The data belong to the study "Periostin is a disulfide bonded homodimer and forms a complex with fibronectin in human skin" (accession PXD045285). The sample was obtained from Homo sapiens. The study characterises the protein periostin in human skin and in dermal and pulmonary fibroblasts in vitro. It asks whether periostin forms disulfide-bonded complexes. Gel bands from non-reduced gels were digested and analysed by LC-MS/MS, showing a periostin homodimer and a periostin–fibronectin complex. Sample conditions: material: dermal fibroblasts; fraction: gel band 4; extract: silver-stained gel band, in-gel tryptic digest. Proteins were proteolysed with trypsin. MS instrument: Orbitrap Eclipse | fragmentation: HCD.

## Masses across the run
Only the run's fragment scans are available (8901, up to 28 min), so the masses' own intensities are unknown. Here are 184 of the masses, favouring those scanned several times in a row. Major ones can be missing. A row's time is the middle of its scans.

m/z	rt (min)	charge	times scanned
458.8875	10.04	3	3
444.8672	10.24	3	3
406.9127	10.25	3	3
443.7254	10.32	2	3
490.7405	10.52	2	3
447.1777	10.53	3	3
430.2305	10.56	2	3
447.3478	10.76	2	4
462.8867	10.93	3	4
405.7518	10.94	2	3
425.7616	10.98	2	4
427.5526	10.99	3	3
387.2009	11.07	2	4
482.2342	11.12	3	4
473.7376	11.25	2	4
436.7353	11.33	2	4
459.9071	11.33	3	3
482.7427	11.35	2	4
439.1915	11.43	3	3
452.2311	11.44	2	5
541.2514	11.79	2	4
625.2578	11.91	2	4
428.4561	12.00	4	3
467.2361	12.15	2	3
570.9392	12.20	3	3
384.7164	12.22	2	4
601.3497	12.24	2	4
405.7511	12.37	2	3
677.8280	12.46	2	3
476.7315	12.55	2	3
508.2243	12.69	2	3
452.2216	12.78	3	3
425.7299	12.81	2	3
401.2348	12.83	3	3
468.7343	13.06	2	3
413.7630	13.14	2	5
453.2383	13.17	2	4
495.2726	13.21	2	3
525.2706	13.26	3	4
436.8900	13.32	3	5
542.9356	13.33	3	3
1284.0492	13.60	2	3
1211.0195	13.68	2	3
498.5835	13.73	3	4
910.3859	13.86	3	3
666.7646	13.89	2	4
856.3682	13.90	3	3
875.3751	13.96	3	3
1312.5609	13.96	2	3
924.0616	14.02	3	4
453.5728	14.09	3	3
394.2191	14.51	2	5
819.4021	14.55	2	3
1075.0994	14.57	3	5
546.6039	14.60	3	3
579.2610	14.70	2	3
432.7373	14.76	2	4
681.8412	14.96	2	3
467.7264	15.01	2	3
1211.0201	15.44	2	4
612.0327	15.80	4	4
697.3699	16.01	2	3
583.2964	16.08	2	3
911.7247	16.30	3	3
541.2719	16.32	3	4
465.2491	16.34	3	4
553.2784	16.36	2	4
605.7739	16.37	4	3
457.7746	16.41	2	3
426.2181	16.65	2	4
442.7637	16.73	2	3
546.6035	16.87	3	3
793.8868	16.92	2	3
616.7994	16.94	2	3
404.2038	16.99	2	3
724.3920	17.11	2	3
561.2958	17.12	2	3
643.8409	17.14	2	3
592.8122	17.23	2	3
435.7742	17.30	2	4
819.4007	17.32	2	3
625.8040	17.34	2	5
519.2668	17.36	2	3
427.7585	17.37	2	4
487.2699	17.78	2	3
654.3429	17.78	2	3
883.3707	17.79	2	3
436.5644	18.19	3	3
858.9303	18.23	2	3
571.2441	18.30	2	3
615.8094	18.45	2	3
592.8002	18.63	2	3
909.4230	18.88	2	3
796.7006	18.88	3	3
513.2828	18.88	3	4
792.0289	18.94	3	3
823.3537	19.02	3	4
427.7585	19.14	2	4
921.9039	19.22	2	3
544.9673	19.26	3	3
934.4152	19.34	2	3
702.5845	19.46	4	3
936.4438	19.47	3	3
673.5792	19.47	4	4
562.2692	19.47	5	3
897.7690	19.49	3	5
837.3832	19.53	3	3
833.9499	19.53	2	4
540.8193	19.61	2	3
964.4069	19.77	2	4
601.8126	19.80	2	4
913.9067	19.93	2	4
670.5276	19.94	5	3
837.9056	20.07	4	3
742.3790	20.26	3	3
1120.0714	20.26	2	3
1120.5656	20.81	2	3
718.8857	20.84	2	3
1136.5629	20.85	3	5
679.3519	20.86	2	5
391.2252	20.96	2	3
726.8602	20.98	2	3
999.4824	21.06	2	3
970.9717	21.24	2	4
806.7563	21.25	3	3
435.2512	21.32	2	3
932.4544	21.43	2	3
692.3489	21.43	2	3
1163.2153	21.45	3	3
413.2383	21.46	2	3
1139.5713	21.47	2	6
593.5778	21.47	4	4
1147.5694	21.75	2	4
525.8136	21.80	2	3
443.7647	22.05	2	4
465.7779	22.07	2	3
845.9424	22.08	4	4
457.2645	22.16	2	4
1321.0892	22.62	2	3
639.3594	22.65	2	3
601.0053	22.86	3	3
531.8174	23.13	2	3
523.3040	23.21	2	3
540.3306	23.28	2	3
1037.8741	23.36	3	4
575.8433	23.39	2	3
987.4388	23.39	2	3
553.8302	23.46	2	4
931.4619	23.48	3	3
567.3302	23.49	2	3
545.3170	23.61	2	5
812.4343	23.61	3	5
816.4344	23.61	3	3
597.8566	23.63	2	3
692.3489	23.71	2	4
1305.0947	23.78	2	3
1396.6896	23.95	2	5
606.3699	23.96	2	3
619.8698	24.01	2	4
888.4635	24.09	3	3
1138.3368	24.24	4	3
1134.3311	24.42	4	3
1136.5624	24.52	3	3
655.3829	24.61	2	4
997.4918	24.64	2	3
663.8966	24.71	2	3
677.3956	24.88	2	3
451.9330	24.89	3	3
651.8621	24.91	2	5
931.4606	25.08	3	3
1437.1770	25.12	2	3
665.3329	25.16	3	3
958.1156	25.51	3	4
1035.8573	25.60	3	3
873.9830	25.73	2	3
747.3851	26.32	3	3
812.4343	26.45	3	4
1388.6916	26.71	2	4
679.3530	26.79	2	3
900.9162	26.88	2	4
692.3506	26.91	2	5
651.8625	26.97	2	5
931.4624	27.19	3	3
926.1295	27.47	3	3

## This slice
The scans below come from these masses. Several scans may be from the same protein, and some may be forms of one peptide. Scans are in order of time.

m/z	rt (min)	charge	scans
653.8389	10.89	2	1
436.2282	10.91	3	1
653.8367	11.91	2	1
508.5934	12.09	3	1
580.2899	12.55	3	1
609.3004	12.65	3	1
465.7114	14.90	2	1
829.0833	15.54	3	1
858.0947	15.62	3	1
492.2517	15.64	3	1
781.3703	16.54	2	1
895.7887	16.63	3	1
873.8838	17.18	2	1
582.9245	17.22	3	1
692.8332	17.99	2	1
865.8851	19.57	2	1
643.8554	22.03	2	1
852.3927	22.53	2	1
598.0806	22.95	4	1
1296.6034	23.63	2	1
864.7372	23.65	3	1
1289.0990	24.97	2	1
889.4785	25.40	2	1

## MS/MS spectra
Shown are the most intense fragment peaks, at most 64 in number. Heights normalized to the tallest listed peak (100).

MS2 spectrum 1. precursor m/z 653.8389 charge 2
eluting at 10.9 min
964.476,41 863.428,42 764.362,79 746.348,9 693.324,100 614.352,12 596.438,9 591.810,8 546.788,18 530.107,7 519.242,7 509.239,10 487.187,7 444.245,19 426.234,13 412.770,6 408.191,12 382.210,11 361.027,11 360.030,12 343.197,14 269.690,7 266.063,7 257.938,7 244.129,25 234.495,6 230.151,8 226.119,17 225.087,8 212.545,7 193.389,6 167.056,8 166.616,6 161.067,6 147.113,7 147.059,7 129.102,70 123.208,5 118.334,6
Ions assigned:
- y1, 147.113
- y3, 408.191
- y4, 509.239
- y6, 693.324
- y7, 764.362
- y8, 863.428
- y9, 964.476
- y10++, 546.788
- b3, 343.197
- b4, 444.245
- b6, 614.352
- y1-H2O, 129.102
- y7-H2O, 746.348
- b4-H2O, 426.234
- int(KT), 230.151
- int(DK), 244.129
Top candidate: VDKTVAPSTC[+71.0371]SK, highly likely, 90%

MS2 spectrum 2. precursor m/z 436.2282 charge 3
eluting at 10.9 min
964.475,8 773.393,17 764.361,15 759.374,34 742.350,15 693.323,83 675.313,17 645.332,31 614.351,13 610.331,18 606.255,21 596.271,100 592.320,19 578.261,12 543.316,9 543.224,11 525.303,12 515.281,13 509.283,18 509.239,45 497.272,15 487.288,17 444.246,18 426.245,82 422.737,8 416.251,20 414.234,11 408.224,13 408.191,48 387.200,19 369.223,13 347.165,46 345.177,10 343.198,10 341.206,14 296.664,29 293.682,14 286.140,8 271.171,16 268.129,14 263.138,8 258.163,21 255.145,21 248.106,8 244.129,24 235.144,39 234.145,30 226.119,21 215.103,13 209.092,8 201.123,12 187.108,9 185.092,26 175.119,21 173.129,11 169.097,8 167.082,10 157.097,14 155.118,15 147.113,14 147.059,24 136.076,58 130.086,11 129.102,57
The same neutral mass as scan 1, at another charge and at about the same time. Shared peaks include that scan's b4, b6, y1, y3, y4, y6, y7 and y9.
Ions assigned:
- y1, 147.113
- y2, 234.145
- y3, 408.191
- y4, 509.239
- y5, 596.271
- y6, 693.323
- y6++, 347.165
- y7, 764.361
- y9, 964.475
- b2, 215.103
- b3, 343.198
- b4, 444.246
- b5, 543.316
- b6, 614.351
- y1-H2O, 129.102
- y1-NH3, 130.086
- y5-H2O, 578.261
- y6-H2O, 675.313
- b5-H2O, 525.303
- a2, 187.108
- a4, 416.251
- int(PST-H2O), 268.129
- int(PST), 286.140
- int(DKT), 345.177
Top candidate: VDKTVAPSTC[+71.0371]SK, highly likely, 90%

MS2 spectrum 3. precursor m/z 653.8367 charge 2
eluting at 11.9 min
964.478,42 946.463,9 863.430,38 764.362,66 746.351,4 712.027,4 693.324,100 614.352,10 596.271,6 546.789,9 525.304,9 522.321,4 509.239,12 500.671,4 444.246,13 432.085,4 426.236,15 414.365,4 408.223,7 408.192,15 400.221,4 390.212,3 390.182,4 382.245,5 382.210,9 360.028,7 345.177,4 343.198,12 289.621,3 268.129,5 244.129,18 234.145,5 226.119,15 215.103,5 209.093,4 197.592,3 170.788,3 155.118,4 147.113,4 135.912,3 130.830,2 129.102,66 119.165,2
The same neutral mass as scan 2, in a different charge state. Recurring here: scan 2's y1, y2, y3, y4, y5, y6, y7 and y9.
Ions assigned:
- y1, 147.113
- y2, 234.145
- y3, 408.192
- y4, 509.239
- y5, 596.271
- y6, 693.324
- y7, 764.362
- y8, 863.430
- y9, 964.478
- y10++, 546.789
- b2, 215.103
- b3, 343.198
- b4, 444.246
- b6, 614.352
- y1-H2O, 129.102
- y3-H2O, 390.182
- y7-H2O, 746.351
- y9-H2O, 946.463
- b4-H2O, 426.236
- b5-H2O, 525.304
- int(DK), 244.129
- int(DKT), 345.177
Top candidate: VDKTVAPSTC[+71.0371]SK, highly likely, 90%

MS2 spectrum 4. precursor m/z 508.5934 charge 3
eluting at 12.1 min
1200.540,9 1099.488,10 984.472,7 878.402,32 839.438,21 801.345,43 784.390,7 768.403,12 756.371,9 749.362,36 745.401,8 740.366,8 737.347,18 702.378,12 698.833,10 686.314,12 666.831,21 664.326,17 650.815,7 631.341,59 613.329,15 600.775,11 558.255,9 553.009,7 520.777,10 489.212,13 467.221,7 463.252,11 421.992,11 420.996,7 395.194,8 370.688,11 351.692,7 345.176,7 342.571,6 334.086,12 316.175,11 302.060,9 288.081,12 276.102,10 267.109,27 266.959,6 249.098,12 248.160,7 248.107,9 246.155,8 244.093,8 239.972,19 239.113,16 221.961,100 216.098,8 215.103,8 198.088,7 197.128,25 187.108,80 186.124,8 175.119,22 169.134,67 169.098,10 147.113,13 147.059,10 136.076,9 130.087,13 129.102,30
Ions assigned:
- y1, 147.113
- y2, 248.160
- y4, 463.252
- y6, 631.341
- y6++, 316.175
- y7, 768.403
- y8, 839.438
- y12++, 664.326
- b2, 197.128
- b7, 756.371
- y1-H2O, 129.102
- y1-NH3, 130.087
- y3-NH3, 345.176
- y6-H2O, 613.329
- a2, 169.134
- int(VTC[+71.0371]N), 489.212
Top candidate: PVTC[+71.0371]NVAHPATNTK, highly likely, 90%

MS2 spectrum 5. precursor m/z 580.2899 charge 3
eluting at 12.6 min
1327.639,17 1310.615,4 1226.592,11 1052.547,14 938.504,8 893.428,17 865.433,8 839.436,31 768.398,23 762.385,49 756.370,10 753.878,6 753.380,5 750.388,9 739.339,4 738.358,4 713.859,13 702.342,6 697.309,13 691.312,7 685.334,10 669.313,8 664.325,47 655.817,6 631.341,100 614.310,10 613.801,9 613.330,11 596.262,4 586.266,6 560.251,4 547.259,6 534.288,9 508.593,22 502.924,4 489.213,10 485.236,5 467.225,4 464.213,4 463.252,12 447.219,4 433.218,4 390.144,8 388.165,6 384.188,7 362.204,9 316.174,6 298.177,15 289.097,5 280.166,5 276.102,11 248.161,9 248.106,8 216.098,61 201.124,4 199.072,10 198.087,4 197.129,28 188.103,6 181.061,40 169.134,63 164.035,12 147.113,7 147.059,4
Relative to scan 4, this peptide measures about 215.09 Da heavier. The peaks in common include scan 4's y1, y2, y4, y6, y6++, y7, y8 and y12++.
Ions assigned:
- y1, 147.113
- y2, 248.161
- y3, 362.204
- y4, 463.252
- y5, 534.288
- y6, 631.341
- y6++, 316.174
- y7, 768.398
- y8, 839.436
- y9, 938.504
- y10, 1052.547
- y11, 1226.592
- y11++, 613.801
- y12, 1327.639
- y12++, 664.325
- y13++, 713.859
- y14++, 762.385
- y14+++, 508.593
- b2, 216.098
- y6-H2O, 613.330
- y6-NH3, 614.310
- y7-H2O, 750.388
- y12-NH3, 1310.615
- y12-NH3++, 655.817
- y14-H2O++, 753.380
- y14-NH3++, 753.878
- b2-H2O, 198.087
- b2-NH3, 199.072
- a2, 188.103
- int(PV-CO), 169.134
- int(PV), 197.129
- int(VT), 201.124
- int(TC[+71.0371]-CO), 248.106
- int(TC[+71.0371]), 276.102
- int(PVT-H2O), 280.166
- int(C[+71.0371]N), 289.097
- int(PVT), 298.177
- int(PATN), 384.188
- int(C[+71.0371]NV), 388.165
- int(TC[+71.0371]N), 390.144
- int(PATNT), 485.236
- int(VTC[+71.0371]N), 489.213
- int(PVTC[+71.0371]N), 586.266
- int(PVTC[+71.0371]NV), 685.334
Top candidate: SQPVTC[+71.0371]NVAHPATNTK, highly likely, 90%

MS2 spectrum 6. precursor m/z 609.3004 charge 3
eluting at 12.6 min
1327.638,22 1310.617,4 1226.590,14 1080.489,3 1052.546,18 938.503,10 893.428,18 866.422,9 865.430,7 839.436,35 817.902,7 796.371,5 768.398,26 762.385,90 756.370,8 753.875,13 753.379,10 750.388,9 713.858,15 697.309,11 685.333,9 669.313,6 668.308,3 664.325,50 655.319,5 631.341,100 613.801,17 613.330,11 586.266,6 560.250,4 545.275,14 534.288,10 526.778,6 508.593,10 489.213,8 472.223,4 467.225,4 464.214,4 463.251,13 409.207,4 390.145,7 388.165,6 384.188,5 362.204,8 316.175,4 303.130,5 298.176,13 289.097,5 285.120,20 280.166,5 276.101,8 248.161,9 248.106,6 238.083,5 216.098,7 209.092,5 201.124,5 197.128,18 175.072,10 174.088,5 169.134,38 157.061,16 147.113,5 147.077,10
Relative to scan 5, the neutral mass is about 87.03 Da heavier. Recurring here: scan 5's y10, y11, y11++, y12, y12++, y13++, y14++ and y14+++. Moved by the same mass: scan 5's b2 to 303.130 (b3 here).
Ions assigned:
- y1, 147.113
- y2, 248.161
- y3, 362.204
- y4, 463.251
- y5, 534.288
- y6, 631.341
- y6++, 316.175
- y7, 768.398
- y8, 839.436
- y9, 938.503
- y10, 1052.546
- y10++, 526.778
- y11, 1226.590
- y11++, 613.801
- y12, 1327.638
- y12++, 664.325
- y13++, 713.858
- y14++, 762.385
- y14+++, 508.593
- b2, 175.072
- b3, 303.130
- y6-H2O, 613.330
- y7-H2O, 750.388
- y12-NH3, 1310.617
- y12-H2O++, 655.319
- y14-H2O++, 753.379
- y14-NH3++, 753.875
- y15-NH3++, 817.902
- b2-H2O, 157.061
- b3-H2O, 285.120
- a2, 147.077
- int(PV-CO), 169.134
- int(PV), 197.128
- int(VT), 201.124
- int(SQ), 216.098
- int(TC[+71.0371]-CO), 248.106
- int(TC[+71.0371]), 276.101
- int(PVT-H2O), 280.166
- int(C[+71.0371]N), 289.097
- int(PVT), 298.176
- int(PATN), 384.188
- int(C[+71.0371]NV), 388.165
- int(TC[+71.0371]N), 390.145
- int(PVTC[+71.0371]), 472.223
- int(VTC[+71.0371]N), 489.213
- int(PVTC[+71.0371]N), 586.266
- int(PVTC[+71.0371]NV), 685.333
Top candidate: SSQPVTC[+71.0371]NVAHPATNTK, highly likely, 90%

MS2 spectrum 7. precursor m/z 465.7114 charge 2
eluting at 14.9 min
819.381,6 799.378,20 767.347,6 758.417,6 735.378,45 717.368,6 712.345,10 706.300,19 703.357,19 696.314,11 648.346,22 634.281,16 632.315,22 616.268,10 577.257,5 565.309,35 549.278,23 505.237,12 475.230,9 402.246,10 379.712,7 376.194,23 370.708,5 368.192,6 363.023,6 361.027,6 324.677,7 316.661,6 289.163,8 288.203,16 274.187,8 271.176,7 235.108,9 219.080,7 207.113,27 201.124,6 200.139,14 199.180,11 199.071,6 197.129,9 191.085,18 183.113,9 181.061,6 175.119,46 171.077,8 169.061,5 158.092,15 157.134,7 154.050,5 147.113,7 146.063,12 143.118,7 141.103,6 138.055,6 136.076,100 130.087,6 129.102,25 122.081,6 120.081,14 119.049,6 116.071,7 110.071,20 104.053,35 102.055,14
Ions assigned:
- y1, 175.119
- y2, 288.203
- y3, 402.246
- y4, 565.309
- y5, 712.345
- y6, 799.378
- b2, 219.080
- y1-NH3, 158.092
- y2-NH3, 271.176
- y5-CH4SO, 648.346
- y6-CH4SO, 735.378
- a2, 191.085
- immonium M, 104.053
- immonium Y, 136.076
Top candidate: MSM[+15.9949]YNLR, almost certain, 99%

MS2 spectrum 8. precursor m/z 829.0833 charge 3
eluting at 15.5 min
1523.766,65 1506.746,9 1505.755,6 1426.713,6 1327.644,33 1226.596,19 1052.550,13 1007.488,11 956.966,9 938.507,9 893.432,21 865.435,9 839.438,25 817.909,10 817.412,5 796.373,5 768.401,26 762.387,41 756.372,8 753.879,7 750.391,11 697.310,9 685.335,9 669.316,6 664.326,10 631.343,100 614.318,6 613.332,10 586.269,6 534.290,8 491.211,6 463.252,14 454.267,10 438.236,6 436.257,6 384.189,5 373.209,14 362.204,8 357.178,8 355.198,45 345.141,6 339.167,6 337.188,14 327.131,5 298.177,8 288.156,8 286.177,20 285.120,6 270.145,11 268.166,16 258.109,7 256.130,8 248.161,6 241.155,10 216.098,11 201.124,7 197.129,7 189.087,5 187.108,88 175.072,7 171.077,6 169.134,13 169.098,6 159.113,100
Relative to scan 6, this peptide measures about 659.35 Da heavier. Shared peaks include that scan's y7, y8, y9, y10, y11, y12, y12++ and y14++.
Ions assigned:
- y2, 248.161
- y3, 362.204
- y4, 463.252
- y5, 534.290
- y6, 631.343
- y7, 768.401
- y8, 839.438
- y9, 938.507
- y10, 1052.550
- y11, 1226.596
- y12, 1327.644
- y12++, 664.326
- y13, 1426.713
- y14, 1523.766
- y14++, 762.387
- y18++, 956.966
- y19++, 1007.488
- b2, 187.108
- b3, 286.177
- b4, 373.209
- y6-H2O, 613.332
- y6-NH3, 614.318
- y7-H2O, 750.391
- y14-H2O, 1505.755
- y14-NH3, 1506.746
- y14-NH3++, 753.879
- y15-H2O++, 817.412
- y15-NH3++, 817.909
- b2-H2O, 169.098
- b3-H2O, 268.166
- b4-H2O, 355.198
- b5-H2O, 454.267
- a2, 159.113
- int(PV-CO), 169.134
- int(TS-H2O), 171.077
- int(SS), 175.072
- int(TS), 189.087
- int(PV), 197.129
- int(VT), 201.124
- int(SQ), 216.098
- int(PAT), 270.145
- int(SVT), 288.156
- int(PVT), 298.177
- int(PATN), 384.189
- int(PVTC[+71.0371]N), 586.269
- int(PVTC[+71.0371]NV), 685.335
Top candidate: SVVSVTSSSQPVTC[+71.0371]NVAHPATNTK, highly likely, 90%

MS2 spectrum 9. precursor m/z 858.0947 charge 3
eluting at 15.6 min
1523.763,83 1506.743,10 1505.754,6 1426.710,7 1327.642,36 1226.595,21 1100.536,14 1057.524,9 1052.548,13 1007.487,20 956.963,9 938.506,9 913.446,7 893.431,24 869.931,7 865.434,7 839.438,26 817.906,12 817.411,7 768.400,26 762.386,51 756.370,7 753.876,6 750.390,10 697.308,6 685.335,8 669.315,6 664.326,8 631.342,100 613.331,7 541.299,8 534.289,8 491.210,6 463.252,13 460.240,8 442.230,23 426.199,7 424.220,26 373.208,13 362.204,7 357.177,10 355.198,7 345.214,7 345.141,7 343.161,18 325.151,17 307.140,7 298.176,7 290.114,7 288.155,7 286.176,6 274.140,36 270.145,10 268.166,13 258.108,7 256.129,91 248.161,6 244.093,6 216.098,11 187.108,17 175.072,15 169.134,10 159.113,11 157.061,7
Compared with scan 8, the neutral mass is about 87.03 Da heavier. Recurring here: scan 8's y11, y12, y12++, y13, y14, y14++, y18++ and y19++. Moved by the same mass: that scan's b2 to 274.140 (b3 here), b3 to 373.208 (b4 here), b4 to 460.240 (b5 here).
Ions assigned:
- y2, 248.161
- y3, 362.204
- y4, 463.252
- y5, 534.289
- y6, 631.342
- y7, 768.400
- y8, 839.438
- y9, 938.506
- y10, 1052.548
- y11, 1226.595
- y12, 1327.642
- y12++, 664.326
- y13, 1426.710
- y14, 1523.763
- y14++, 762.386
- y16++, 869.931
- y17++, 913.446
- y18++, 956.963
- y19++, 1007.487
- y21++, 1100.536
- b2, 175.072
- b3, 274.140
- b4, 373.208
- b5, 460.240
- y6-H2O, 613.331
- y7-H2O, 750.390
- y14-H2O, 1505.754
- y14-NH3, 1506.743
- y14-NH3++, 753.876
- y15-H2O++, 817.411
- y15-NH3++, 817.906
- b2-H2O, 157.061
- b3-H2O, 256.129
- b4-H2O, 355.198
- b5-H2O, 442.230
- b6-H2O, 541.299
- a4, 345.214
- int(SV-CO), 159.113
- int(SV), 187.108
- int(SQ), 216.098
- int(SVV-H2O), 268.166
- int(PAT), 270.145
- int(SVV), 286.176
- int(SVT), 288.155
- int(PVT), 298.176
- int(PVTC[+71.0371]NV), 685.335
Top candidate: SSVVSVTSSSQPVTC[+71.0371]NVAHPATNTK, highly likely, 90%

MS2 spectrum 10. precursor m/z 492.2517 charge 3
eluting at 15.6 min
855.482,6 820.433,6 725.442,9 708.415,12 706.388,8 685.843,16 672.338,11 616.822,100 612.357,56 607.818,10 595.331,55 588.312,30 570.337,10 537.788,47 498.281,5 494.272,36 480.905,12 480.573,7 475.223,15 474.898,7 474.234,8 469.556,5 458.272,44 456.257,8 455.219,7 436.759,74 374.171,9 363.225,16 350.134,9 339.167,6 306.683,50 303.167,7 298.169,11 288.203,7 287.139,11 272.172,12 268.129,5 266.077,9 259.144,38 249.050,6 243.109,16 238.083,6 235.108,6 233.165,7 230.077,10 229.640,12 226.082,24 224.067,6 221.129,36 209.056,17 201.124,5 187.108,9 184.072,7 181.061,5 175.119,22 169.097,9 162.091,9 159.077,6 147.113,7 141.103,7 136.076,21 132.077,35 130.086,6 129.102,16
Ions assigned:
- y1, 175.119
- y2, 272.172
- y5, 612.357
- y5++, 306.683
- y6, 725.442
- y6++, 363.225
- y7++, 436.759
- y8++, 494.272
- y9++, 537.788
- y10++, 588.312
- y11++, 616.822
- b2, 243.109
- y4-NH3, 498.281
- y5-NH3, 595.331
- y5-NH3++, 298.169
- y6-NH3, 708.415
- y7-NH3, 855.482
- y11-H2O++, 607.818
- y12-NH3++, 672.338
- b2-NH3, 226.082
- int(GT), 159.077
- int(SDF), 350.134
Top candidate: NQGTSDFLPSRPR, almost certain, 99%

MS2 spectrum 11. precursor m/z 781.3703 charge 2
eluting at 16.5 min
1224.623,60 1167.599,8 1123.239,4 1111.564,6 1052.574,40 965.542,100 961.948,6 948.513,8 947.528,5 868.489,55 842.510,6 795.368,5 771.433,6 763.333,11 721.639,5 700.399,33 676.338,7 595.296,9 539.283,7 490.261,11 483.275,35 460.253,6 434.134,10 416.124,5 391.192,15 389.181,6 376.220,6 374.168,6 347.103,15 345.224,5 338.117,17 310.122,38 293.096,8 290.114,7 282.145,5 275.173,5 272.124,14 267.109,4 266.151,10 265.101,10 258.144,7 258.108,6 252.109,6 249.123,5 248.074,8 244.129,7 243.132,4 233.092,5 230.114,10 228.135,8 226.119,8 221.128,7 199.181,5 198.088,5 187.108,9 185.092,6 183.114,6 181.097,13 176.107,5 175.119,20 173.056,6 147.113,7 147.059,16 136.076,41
Ions assigned:
- y1, 175.119
- y3, 391.192
- y4, 490.261
- y6, 700.399
- y7, 771.433
- y8, 868.489
- y9, 965.542
- y9++, 483.275
- y10, 1052.574
- y11, 1167.599
- y12, 1224.623
- b2, 338.117
- y3-NH3, 374.168
- y9-H2O, 947.528
- y9-NH3, 948.513
- a2, 310.122
- int(GD), 173.056
- int(SP), 185.092
- int(VS), 187.108
- int(PPA), 266.151
- int(SPP), 282.145
- int(C[+71.0371]GD), 347.103
- int(C[+71.0371]GDS), 434.134
- immonium Y, 136.076
Top candidate: YC[+71.0371]GDSPPAPIVSER, highly likely, 90%

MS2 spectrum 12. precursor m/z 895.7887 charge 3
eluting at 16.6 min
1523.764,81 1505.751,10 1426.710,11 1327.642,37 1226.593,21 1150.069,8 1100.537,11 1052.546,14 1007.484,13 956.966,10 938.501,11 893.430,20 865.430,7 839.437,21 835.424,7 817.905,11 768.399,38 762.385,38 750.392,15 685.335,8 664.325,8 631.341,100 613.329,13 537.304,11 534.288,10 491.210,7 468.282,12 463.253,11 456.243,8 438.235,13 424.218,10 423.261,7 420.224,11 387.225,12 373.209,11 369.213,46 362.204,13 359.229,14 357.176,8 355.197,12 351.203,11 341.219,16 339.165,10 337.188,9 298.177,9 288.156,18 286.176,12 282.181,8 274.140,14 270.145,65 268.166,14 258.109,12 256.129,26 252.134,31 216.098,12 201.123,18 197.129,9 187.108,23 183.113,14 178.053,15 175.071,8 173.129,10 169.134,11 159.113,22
Relative to scan 9, this peptide measures about 113.08 Da heavier. Shared peaks include scan 9's y12, y12++, y13, y14, y14++, y18++, y19++ and y21++. Shifted by that mass: scan 9's b2 to 288.156 (b3 here), b3 to 387.225 (b4 here).
Ions assigned:
- y3, 362.204
- y4, 463.253
- y5, 534.288
- y6, 631.341
- y7, 768.399
- y8, 839.437
- y8++, 420.224
- y9, 938.501
- y10, 1052.546
- y11, 1226.593
- y12, 1327.642
- y12++, 664.325
- y13, 1426.710
- y14, 1523.764
- y14++, 762.385
- y18++, 956.966
- y19++, 1007.484
- y21++, 1100.537
- y22++, 1150.069
- b2, 201.123
- b3, 288.156
- b4, 387.225
- y6-H2O, 613.329
- y7-H2O, 750.392
- y14-H2O, 1505.751
- y15-NH3++, 817.905
- b2-H2O, 183.113
- b3-H2O, 270.145
- b4-H2O, 369.213
- b5-H2O, 468.282
- a2, 173.129
- a4, 359.229
- int(SV-CO), 159.113
- int(PV-CO), 169.134
- int(SS), 175.071
- int(SV), 187.108
- int(PV), 197.129
- int(SQ), 216.098
- int(SSV-H2O), 256.129
- int(SVV-H2O), 268.166
- int(SSV), 274.140
- int(SVV), 286.176
- int(PVT), 298.177
- int(SSVV), 373.209
- int(PVTC[+71.0371]NV), 685.335
Top candidate: LSSVVSVTSSSQPVTC[+71.0371]NVAHPATNTK, highly likely, 90%

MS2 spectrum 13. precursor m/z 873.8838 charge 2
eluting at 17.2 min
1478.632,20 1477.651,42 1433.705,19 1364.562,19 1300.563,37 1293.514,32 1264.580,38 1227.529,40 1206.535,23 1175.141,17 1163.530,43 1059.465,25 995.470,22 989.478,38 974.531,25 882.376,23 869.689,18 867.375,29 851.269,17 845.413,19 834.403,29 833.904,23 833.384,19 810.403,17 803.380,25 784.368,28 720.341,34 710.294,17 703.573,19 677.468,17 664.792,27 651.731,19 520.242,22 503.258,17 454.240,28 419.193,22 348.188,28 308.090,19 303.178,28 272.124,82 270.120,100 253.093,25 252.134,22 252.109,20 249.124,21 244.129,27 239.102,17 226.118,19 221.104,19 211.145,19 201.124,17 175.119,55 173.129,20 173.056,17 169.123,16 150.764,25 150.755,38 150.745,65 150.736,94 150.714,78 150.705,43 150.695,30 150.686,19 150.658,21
Ions assigned:
- y2, 270.120
- y4, 454.240
- y6, 720.341
- y7, 867.375
- y10, 1227.529
- y11++, 664.792
- b2, 173.056
- b3, 272.124
- b4, 419.193
- b5, 520.242
- b11, 1293.514
- b12, 1364.562
- b13, 1477.651
- y2-H2O, 252.109
- y2-NH3, 253.093
- y7-CH4SO, 803.380
- y9-CH4SO, 989.478
- y10-CH4SO, 1163.530
- y11-CH4SO, 1264.580
- b12-CH4SO, 1300.563
- a3, 244.129
Top candidate: GDVFTC[+71.0371]SVM[+15.9949]HEALHN, highly likely, 90%

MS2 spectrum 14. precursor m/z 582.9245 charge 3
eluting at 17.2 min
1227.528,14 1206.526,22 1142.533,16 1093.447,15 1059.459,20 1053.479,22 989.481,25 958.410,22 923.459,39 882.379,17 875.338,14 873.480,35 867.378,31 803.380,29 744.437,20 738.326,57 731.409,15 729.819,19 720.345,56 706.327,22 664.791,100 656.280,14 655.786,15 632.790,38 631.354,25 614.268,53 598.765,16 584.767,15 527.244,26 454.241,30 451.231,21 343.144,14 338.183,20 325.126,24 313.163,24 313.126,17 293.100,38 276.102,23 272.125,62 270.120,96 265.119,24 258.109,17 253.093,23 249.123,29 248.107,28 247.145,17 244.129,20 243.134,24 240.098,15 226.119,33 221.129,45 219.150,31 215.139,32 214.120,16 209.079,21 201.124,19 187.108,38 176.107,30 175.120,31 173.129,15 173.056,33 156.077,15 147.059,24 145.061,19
Same neutral mass as scan 13, at another charge and at about the same time. Recurring here: scan 13's b2, b3, y2, y4, y6, y7, y10 and y11++.
Ions assigned:
- y2, 270.120
- y4, 454.241
- y6, 720.345
- y7, 867.378
- y9, 1053.479
- y9++, 527.244
- y10, 1227.528
- y10++, 614.268
- y11++, 664.791
- y12++, 738.326
- b2, 173.056
- b3, 272.125
- y2-NH3, 253.093
- y7-CH4SO, 803.380
- y9-CH4SO, 989.481
- y11-CH4SO++, 632.790
- y11-H2O++, 655.786
- y11-NH3++, 656.280
- y12-CH4SO++, 706.327
- y12-NH3++, 729.819
- a2, 145.061
- a3, 244.129
- int(HEAL), 451.231
Top candidate: GDVFTC[+71.0371]SVM[+15.9949]HEALHN, highly likely, 90%

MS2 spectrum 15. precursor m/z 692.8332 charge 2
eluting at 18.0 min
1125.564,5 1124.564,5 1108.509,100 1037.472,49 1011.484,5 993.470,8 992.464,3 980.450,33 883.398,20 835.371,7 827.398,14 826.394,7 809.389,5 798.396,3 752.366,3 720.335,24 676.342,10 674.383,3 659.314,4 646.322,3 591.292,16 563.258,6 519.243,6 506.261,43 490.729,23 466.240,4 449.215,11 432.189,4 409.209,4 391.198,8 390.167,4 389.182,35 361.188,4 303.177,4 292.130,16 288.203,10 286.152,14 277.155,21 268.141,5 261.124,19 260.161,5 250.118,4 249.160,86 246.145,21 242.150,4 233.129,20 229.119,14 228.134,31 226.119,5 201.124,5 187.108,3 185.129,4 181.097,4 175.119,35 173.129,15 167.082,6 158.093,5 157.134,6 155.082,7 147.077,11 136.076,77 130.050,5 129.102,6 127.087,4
Ions assigned:
- y1, 175.119
- y2, 288.203
- y4, 591.292
- y5, 720.335
- y6, 883.398
- y7, 980.450
- y7++, 490.729
- y8, 1037.472
- y8++, 519.243
- y9, 1108.509
- b2, 277.155
- y1-NH3, 158.093
- a2, 249.160
- int(GP-CO), 127.087
- int(GP), 155.082
- int(IA-CO), 157.134
- int(IA), 185.129
- int(AGP), 226.119
- int(PY-CO), 233.129
- int(IAG), 242.150
- int(PY), 261.124
- int(AGPY), 389.182
- int(PYE), 390.167
- immonium Y, 136.076
Top candidate: YIAGPYEC[+71.0371]EIR, highly likely, 90%

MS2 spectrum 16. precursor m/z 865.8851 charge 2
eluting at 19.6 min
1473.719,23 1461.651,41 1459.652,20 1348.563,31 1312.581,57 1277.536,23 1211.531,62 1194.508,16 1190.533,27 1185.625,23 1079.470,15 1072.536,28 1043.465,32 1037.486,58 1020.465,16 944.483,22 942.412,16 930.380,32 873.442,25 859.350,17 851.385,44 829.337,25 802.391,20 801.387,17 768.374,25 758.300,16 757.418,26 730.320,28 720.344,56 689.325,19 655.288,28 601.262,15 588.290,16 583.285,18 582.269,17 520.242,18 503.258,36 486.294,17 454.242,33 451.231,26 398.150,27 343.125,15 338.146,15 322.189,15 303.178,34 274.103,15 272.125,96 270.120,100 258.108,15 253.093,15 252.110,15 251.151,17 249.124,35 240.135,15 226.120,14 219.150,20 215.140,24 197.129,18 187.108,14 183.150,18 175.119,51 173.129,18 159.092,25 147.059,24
Relative to scan 14, this peptide measures about 16.00 Da lighter. Shared peaks include that scan's b3, y2, y4 and y6. Shifted by that mass: scan 14's y7 to 851.385, y9 to 1037.486, y10 to 1211.531.
Ions assigned:
- y2, 270.120
- y4, 454.242
- y5, 583.285
- y6, 720.344
- y7, 851.385
- y9, 1037.486
- y10, 1211.531
- y11, 1312.581
- y12, 1459.652
- b3, 272.125
- b5, 520.242
- b11, 1277.536
- b12, 1348.563
- b13, 1461.651
- y2-H2O, 252.110
- y2-NH3, 253.093
- y9-NH3, 1020.465
- y10-NH3, 1194.508
- int(SV), 187.108
- int(FT), 249.124
- int(LH), 251.151
- int(ALH), 322.189
- int(HEA), 338.146
- int(MHE), 398.150
- int(HEAL), 451.231
Top candidate: GDVFTC[+71.0371]SVMHEALHN, highly likely, 90%

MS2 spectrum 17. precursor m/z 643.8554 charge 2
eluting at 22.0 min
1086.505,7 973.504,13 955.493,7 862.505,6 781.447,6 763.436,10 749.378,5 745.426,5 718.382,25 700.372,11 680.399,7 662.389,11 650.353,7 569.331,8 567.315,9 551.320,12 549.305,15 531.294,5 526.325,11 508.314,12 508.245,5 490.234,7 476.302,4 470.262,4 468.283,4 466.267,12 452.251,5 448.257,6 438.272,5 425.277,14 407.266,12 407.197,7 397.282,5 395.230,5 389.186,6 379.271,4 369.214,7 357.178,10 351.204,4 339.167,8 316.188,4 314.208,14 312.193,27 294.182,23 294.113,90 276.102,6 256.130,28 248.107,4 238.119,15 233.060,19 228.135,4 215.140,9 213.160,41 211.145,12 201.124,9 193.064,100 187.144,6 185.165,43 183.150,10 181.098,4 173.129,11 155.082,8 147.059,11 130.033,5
Ions assigned:
- y1, 193.064
- y2, 294.113
- y3, 407.197
- y4, 508.245
- y6, 718.382
- y9, 973.504
- b2, 213.160
- b3, 314.208
- b6, 569.331
- y2-H2O, 276.102
- y3-H2O, 389.186
- y4-H2O, 490.234
- y6-H2O, 700.372
- y9-H2O, 955.493
- b6-H2O, 551.320
- b9-H2O, 862.505
- a2, 185.165
- int(GP), 155.082
- int(VT-CO), 173.129
- int(PL-CO), 183.150
- int(LT-CO), 187.144
- int(VT), 201.124
- int(PL), 211.145
- int(LT), 215.140
- int(PTG-H2O), 238.119
- int(PTG), 256.130
- int(PLT-H2O), 294.182
- int(PLT), 312.193
- int(TLT), 316.188
- int(TPTG), 357.178
- int(TGPL), 369.214
- int(PLTL), 425.277
- int(PTGPL), 466.267
- int(PLTLT), 526.325
- int(PTGPLT), 567.315
Top candidate: LVTPTGPLTLTC[+71.0371], about even, 50% or LVTPTPGLTLTC[+71.0371], less likely, 25%

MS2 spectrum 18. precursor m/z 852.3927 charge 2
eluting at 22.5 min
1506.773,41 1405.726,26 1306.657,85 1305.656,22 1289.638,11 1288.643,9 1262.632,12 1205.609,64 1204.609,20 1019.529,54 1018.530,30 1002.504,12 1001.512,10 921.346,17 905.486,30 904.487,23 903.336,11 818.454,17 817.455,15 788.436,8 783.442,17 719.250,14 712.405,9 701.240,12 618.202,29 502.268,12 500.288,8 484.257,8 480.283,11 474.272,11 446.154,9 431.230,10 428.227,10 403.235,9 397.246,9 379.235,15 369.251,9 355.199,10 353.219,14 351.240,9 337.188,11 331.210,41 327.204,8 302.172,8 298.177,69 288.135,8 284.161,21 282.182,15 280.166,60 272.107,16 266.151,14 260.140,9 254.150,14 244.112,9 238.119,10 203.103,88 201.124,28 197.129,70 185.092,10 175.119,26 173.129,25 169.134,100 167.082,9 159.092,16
Ions assigned:
- y2, 203.103
- y8, 921.346
- b4, 355.199
- b5, 502.268
- b7, 712.405
- b8, 783.442
- y2-H2O, 185.092
- y8-H2O, 903.336
- b3-H2O, 238.119
- b4-H2O, 337.188
- b5-H2O, 484.257
- a4, 327.204
- a5, 474.272
Top candidate: APSVFPLAPC[+71.0371]C[+71.0371]GDTPS, highly likely, 90%

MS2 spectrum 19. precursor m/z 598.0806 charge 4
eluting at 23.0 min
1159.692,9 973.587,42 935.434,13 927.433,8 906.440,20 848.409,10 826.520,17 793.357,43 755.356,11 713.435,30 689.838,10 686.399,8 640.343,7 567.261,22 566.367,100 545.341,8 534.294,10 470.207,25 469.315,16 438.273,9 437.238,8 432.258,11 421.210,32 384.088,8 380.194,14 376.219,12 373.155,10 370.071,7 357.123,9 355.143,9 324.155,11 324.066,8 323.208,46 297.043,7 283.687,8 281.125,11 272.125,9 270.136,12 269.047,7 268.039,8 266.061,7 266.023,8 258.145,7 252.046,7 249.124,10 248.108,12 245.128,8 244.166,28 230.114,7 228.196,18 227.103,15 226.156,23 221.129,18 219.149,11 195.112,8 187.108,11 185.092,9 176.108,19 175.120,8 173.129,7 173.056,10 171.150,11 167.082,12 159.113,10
Ions assigned:
- y2, 244.166
- y4, 469.315
- y5, 566.367
- y5++, 283.687
- y6, 713.435
- y7, 826.520
- y8, 973.587
- y10, 1159.692
- b3, 373.155
- b4, 470.207
- b5, 567.261
- b7, 793.357
- b8, 906.440
- y2-H2O, 226.156
- b3-H2O, 355.143
- int(PPK), 323.208
- int(PPE), 324.155
- int(PPPE), 421.210
- int(PPEL), 437.238
- int(PPPEL), 534.294
Top candidate: PTC[+71.0371]PPPELLGGPSVFIFPPKPK, highly likely, 90%

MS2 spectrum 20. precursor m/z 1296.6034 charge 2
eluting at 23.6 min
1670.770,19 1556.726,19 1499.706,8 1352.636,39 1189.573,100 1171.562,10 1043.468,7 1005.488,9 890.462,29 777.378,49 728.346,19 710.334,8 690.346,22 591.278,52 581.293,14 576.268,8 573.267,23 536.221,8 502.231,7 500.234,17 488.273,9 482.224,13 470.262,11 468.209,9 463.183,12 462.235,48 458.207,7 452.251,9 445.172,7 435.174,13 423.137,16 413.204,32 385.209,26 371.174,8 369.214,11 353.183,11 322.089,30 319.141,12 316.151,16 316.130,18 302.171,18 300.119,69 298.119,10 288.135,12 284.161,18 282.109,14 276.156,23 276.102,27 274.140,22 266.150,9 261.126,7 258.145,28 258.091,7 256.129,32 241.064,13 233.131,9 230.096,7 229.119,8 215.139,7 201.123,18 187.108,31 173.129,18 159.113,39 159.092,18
Ions assigned:
- y2, 276.156
- y3, 462.235
- y4, 591.278
- y5, 690.346
- y6, 777.378
- y7, 890.462
- y8, 1005.488
- y10, 1189.573
- y11, 1352.636
- y12, 1499.706
- y13, 1556.726
- y14, 1670.770
- b2, 187.108
- b3, 274.140
- b5, 488.273
- y2-H2O, 258.145
- y4-H2O, 573.267
- y10-H2O, 1171.562
- b3-H2O, 256.129
- b4-H2O, 369.214
- b5-H2O, 470.262
- a2, 159.113
- int(SL-CO), 173.129
- int(SL), 201.123
- int(LT), 215.139
- int(DI), 229.119
- int(M[+15.9949]I-CO), 233.131
- int(TC[+71.0371]-H2O), 258.091
- int(M[+15.9949]I), 261.126
- int(TC[+71.0371]), 276.102
- int(PSD-H2O), 282.109
- int(SLT-H2O), 284.161
- int(EW-CO), 288.135
- int(EW-H2O), 298.119
- int(PSD), 300.119
- int(SLT), 302.171
- int(EW), 316.130
- int(SDI), 316.151
- int(NGF), 319.141
- int(C[+71.0371]M[+15.9949]), 322.089
- int(PSDI), 413.204
- int(TC[+71.0371]M[+15.9949]), 423.137
- int(C[+71.0371]M[+15.9949]I), 435.174
- int(EWE), 445.172
- int(YPSD), 463.183
- int(PSDIS), 500.234
- int(SVEW), 502.231
- int(LTC[+71.0371]M[+15.9949]), 536.221
- immonium W, 159.092
Top candidate: SVSLTC[+71.0371]M[+15.9949]INGFYPSDISVEWEK, highly likely, 90%

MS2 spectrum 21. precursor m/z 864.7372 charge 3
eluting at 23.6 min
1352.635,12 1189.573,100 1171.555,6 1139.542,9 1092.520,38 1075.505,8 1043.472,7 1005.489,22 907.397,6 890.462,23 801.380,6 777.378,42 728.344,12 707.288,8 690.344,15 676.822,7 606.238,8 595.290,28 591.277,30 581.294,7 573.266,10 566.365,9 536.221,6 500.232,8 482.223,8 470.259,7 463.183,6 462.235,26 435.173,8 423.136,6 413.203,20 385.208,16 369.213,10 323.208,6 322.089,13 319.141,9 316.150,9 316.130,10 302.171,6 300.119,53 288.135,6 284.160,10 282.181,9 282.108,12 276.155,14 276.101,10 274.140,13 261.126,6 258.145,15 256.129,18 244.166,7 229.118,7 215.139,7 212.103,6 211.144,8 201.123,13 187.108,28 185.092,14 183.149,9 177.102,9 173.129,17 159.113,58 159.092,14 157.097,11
The same neutral mass as scan 20, at another charge and at about the same time. Shared peaks include that scan's y3, y4, y5, y6, y7, y8, y10 and y11.
Ions assigned:
- y2, 276.155
- y3, 462.235
- y4, 591.277
- y5, 690.344
- y6, 777.378
- y7, 890.462
- y8, 1005.489
- y9, 1092.520
- y10, 1189.573
- y10++, 595.290
- y11, 1352.635
- y11++, 676.822
- b2, 187.108
- b3, 274.140
- y2-H2O, 258.145
- y4-H2O, 573.266
- y10-H2O, 1171.555
- b3-H2O, 256.129
- b4-H2O, 369.213
- b5-H2O, 470.259
- a2, 159.113
- int(PS-CO), 157.097
- int(SL-CO), 173.129
- int(PS), 185.092
- int(SL), 201.123
- int(LT), 215.139
- int(DI), 229.118
- int(M[+15.9949]I), 261.126
- int(TC[+71.0371]), 276.101
- int(PSD-H2O), 282.108
- int(SLT-H2O), 284.160
- int(EW-CO), 288.135
- int(PSD), 300.119
- int(SLT), 302.171
- int(EW), 316.130
- int(SDI), 316.150
- int(NGF), 319.141
- int(C[+71.0371]M[+15.9949]), 322.089
- int(PSDI), 413.203
- int(TC[+71.0371]M[+15.9949]), 423.136
- int(C[+71.0371]M[+15.9949]I), 435.173
- int(YPSD), 463.183
- int(PSDIS), 500.232
- int(LTC[+71.0371]M[+15.9949]), 536.221
- immonium W, 159.092
Top candidate: SVSLTC[+71.0371]M[+15.9949]INGFYPSDISVEWEK, highly likely, 90%

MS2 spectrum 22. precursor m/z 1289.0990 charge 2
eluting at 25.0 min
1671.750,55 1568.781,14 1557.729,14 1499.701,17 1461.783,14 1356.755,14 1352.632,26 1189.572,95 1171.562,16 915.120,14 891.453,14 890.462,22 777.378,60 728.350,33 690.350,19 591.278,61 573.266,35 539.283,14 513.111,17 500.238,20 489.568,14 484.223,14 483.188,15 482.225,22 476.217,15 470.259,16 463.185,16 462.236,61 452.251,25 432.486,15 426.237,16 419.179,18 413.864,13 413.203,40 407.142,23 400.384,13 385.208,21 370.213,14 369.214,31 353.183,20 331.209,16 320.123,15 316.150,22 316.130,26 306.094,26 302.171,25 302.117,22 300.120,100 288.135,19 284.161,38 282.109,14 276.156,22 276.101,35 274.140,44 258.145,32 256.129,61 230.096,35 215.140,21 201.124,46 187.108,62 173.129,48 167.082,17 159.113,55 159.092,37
Compared with scan 21, the neutral mass is about 15.01 Da lighter. Shared peaks include scan 21's y2, y3, y4, y5, y6, y7, y10 and y11.
Ions assigned:
- y2, 276.156
- y3, 462.236
- y4, 591.278
- y5, 690.350
- y6, 777.378
- y7, 890.462
- y10, 1189.572
- y11, 1352.632
- y12, 1499.701
- y14, 1671.750
- b2, 187.108
- b3, 274.140
- y2-H2O, 258.145
- y4-H2O, 573.266
- y10-H2O, 1171.562
- b3-H2O, 256.129
- b4-H2O, 369.214
- b5-H2O, 470.259
- a2, 159.113
- int(SL-CO), 173.129
- int(SL), 201.124
- int(LT), 215.140
- int(TC[+71.0371]), 276.101
- int(PSD-H2O), 282.109
- int(SLT-H2O), 284.161
- int(EW-CO), 288.135
- int(PSD), 300.120
- int(SLT), 302.171
- int(C[+71.0371]M), 306.094
- int(EW), 316.130
- int(SDI), 316.150
- int(N[+0.9840]GF), 320.123
- int(TC[+71.0371]M), 407.142
- int(PSDI), 413.203
- int(C[+71.0371]MI), 419.179
- int(YPSD), 463.185
- int(SLTC[+71.0371]), 476.217
- int(N[+0.9840]GFY), 483.188
- int(PSDIS), 500.238
- immonium W, 159.092
Top candidate: SVSLTC[+71.0371]MIN[+0.9840]GFYPSDISVEWEK, highly likely, 90%

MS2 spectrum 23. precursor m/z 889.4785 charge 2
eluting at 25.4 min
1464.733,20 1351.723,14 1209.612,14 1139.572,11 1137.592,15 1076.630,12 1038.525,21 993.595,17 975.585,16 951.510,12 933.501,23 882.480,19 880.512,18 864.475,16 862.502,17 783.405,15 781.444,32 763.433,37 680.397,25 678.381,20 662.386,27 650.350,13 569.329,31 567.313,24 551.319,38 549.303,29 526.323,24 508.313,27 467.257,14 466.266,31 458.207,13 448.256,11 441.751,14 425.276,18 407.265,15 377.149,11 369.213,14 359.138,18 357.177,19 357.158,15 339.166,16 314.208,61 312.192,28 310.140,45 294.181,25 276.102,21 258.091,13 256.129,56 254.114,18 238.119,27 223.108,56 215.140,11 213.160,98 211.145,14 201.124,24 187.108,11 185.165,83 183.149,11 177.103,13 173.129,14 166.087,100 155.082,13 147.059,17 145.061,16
Ions assigned:
- y1, 166.087
- y2, 223.108
- y3, 310.140
- y14, 1464.733
- b2, 213.160
- b3, 314.208
- b9, 880.512
- b10, 993.595
- b9-H2O, 862.502
- b10-H2O, 975.585
- b11-H2O, 1076.630
- b13-H2O, 1351.723
- a2, 185.165
- int(TPG-H2O), 238.119
- int(TPG), 256.129
- int(TC[+71.0371]T-H2O), 359.138
- int(TPGL), 369.213
- int(TC[+71.0371]T), 377.149
- int(PTPGL), 466.266
- int(PTPGLT), 567.313
Top candidate: LVTPTPGLTLTC[+71.0371]TVSGF, about even, 50% or LVTPTGPLTLTC[+71.0371]TVSGF, less likely, 25%

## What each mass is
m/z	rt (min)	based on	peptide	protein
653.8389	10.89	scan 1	VDKTVAPSTC[+71.0371]SK	-
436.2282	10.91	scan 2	VDKTVAPSTC[+71.0371]SK	-
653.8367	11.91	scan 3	VDKTVAPSTC[+71.0371]SK	-
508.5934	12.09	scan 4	PVTC[+71.0371]NVAHPATNTK	-
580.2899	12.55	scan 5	SQPVTC[+71.0371]NVAHPATNTK	-
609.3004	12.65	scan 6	SSQPVTC[+71.0371]NVAHPATNTK	-
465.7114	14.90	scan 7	MSM[+15.9949]YNLR	LOX
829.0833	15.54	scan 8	SVVSVTSSSQPVTC[+71.0371]NVAHPATNTK	-
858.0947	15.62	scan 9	SSVVSVTSSSQPVTC[+71.0371]NVAHPATNTK	-
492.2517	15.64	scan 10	NQGTSDFLPSRPR	LOX
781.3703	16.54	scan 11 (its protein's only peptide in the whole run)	YC[+71.0371]GDSPPAPIVSER	PCOLCE2 (rests on one peptide)
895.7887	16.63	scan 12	LSSVVSVTSSSQPVTC[+71.0371]NVAHPATNTK	-
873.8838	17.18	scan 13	GDVFTC[+71.0371]SVM[+15.9949]HEALHN	-
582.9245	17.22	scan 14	GDVFTC[+71.0371]SVM[+15.9949]HEALHN	-
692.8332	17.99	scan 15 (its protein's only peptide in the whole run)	YIAGPYEC[+71.0371]EIR	PSG4 (or a close relative) (rests on one peptide)
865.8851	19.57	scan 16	GDVFTC[+71.0371]SVMHEALHN	-
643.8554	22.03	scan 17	LVTPTGPLTLTC[+71.0371] (only a guess)	-
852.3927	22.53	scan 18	APSVFPLAPC[+71.0371]C[+71.0371]GDTPS	-
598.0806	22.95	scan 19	PTC[+71.0371]PPPELLGGPSVFIFPPKPK	-
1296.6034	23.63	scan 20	SVSLTC[+71.0371]M[+15.9949]INGFYPSDISVEWEK	-
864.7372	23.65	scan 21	SVSLTC[+71.0371]M[+15.9949]INGFYPSDISVEWEK	-
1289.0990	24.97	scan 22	SVSLTC[+71.0371]MIN[+0.9840]GFYPSDISVEWEK	-
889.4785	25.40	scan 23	LVTPTPGLTLTC[+71.0371]TVSGF (uncertain)	-

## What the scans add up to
- Scans 7 and 10: 2 peptides of Protein-lysine 6-oxidase (LOX, P28300). These scans cover residues 231-237 and 271-283 of its 417 residues.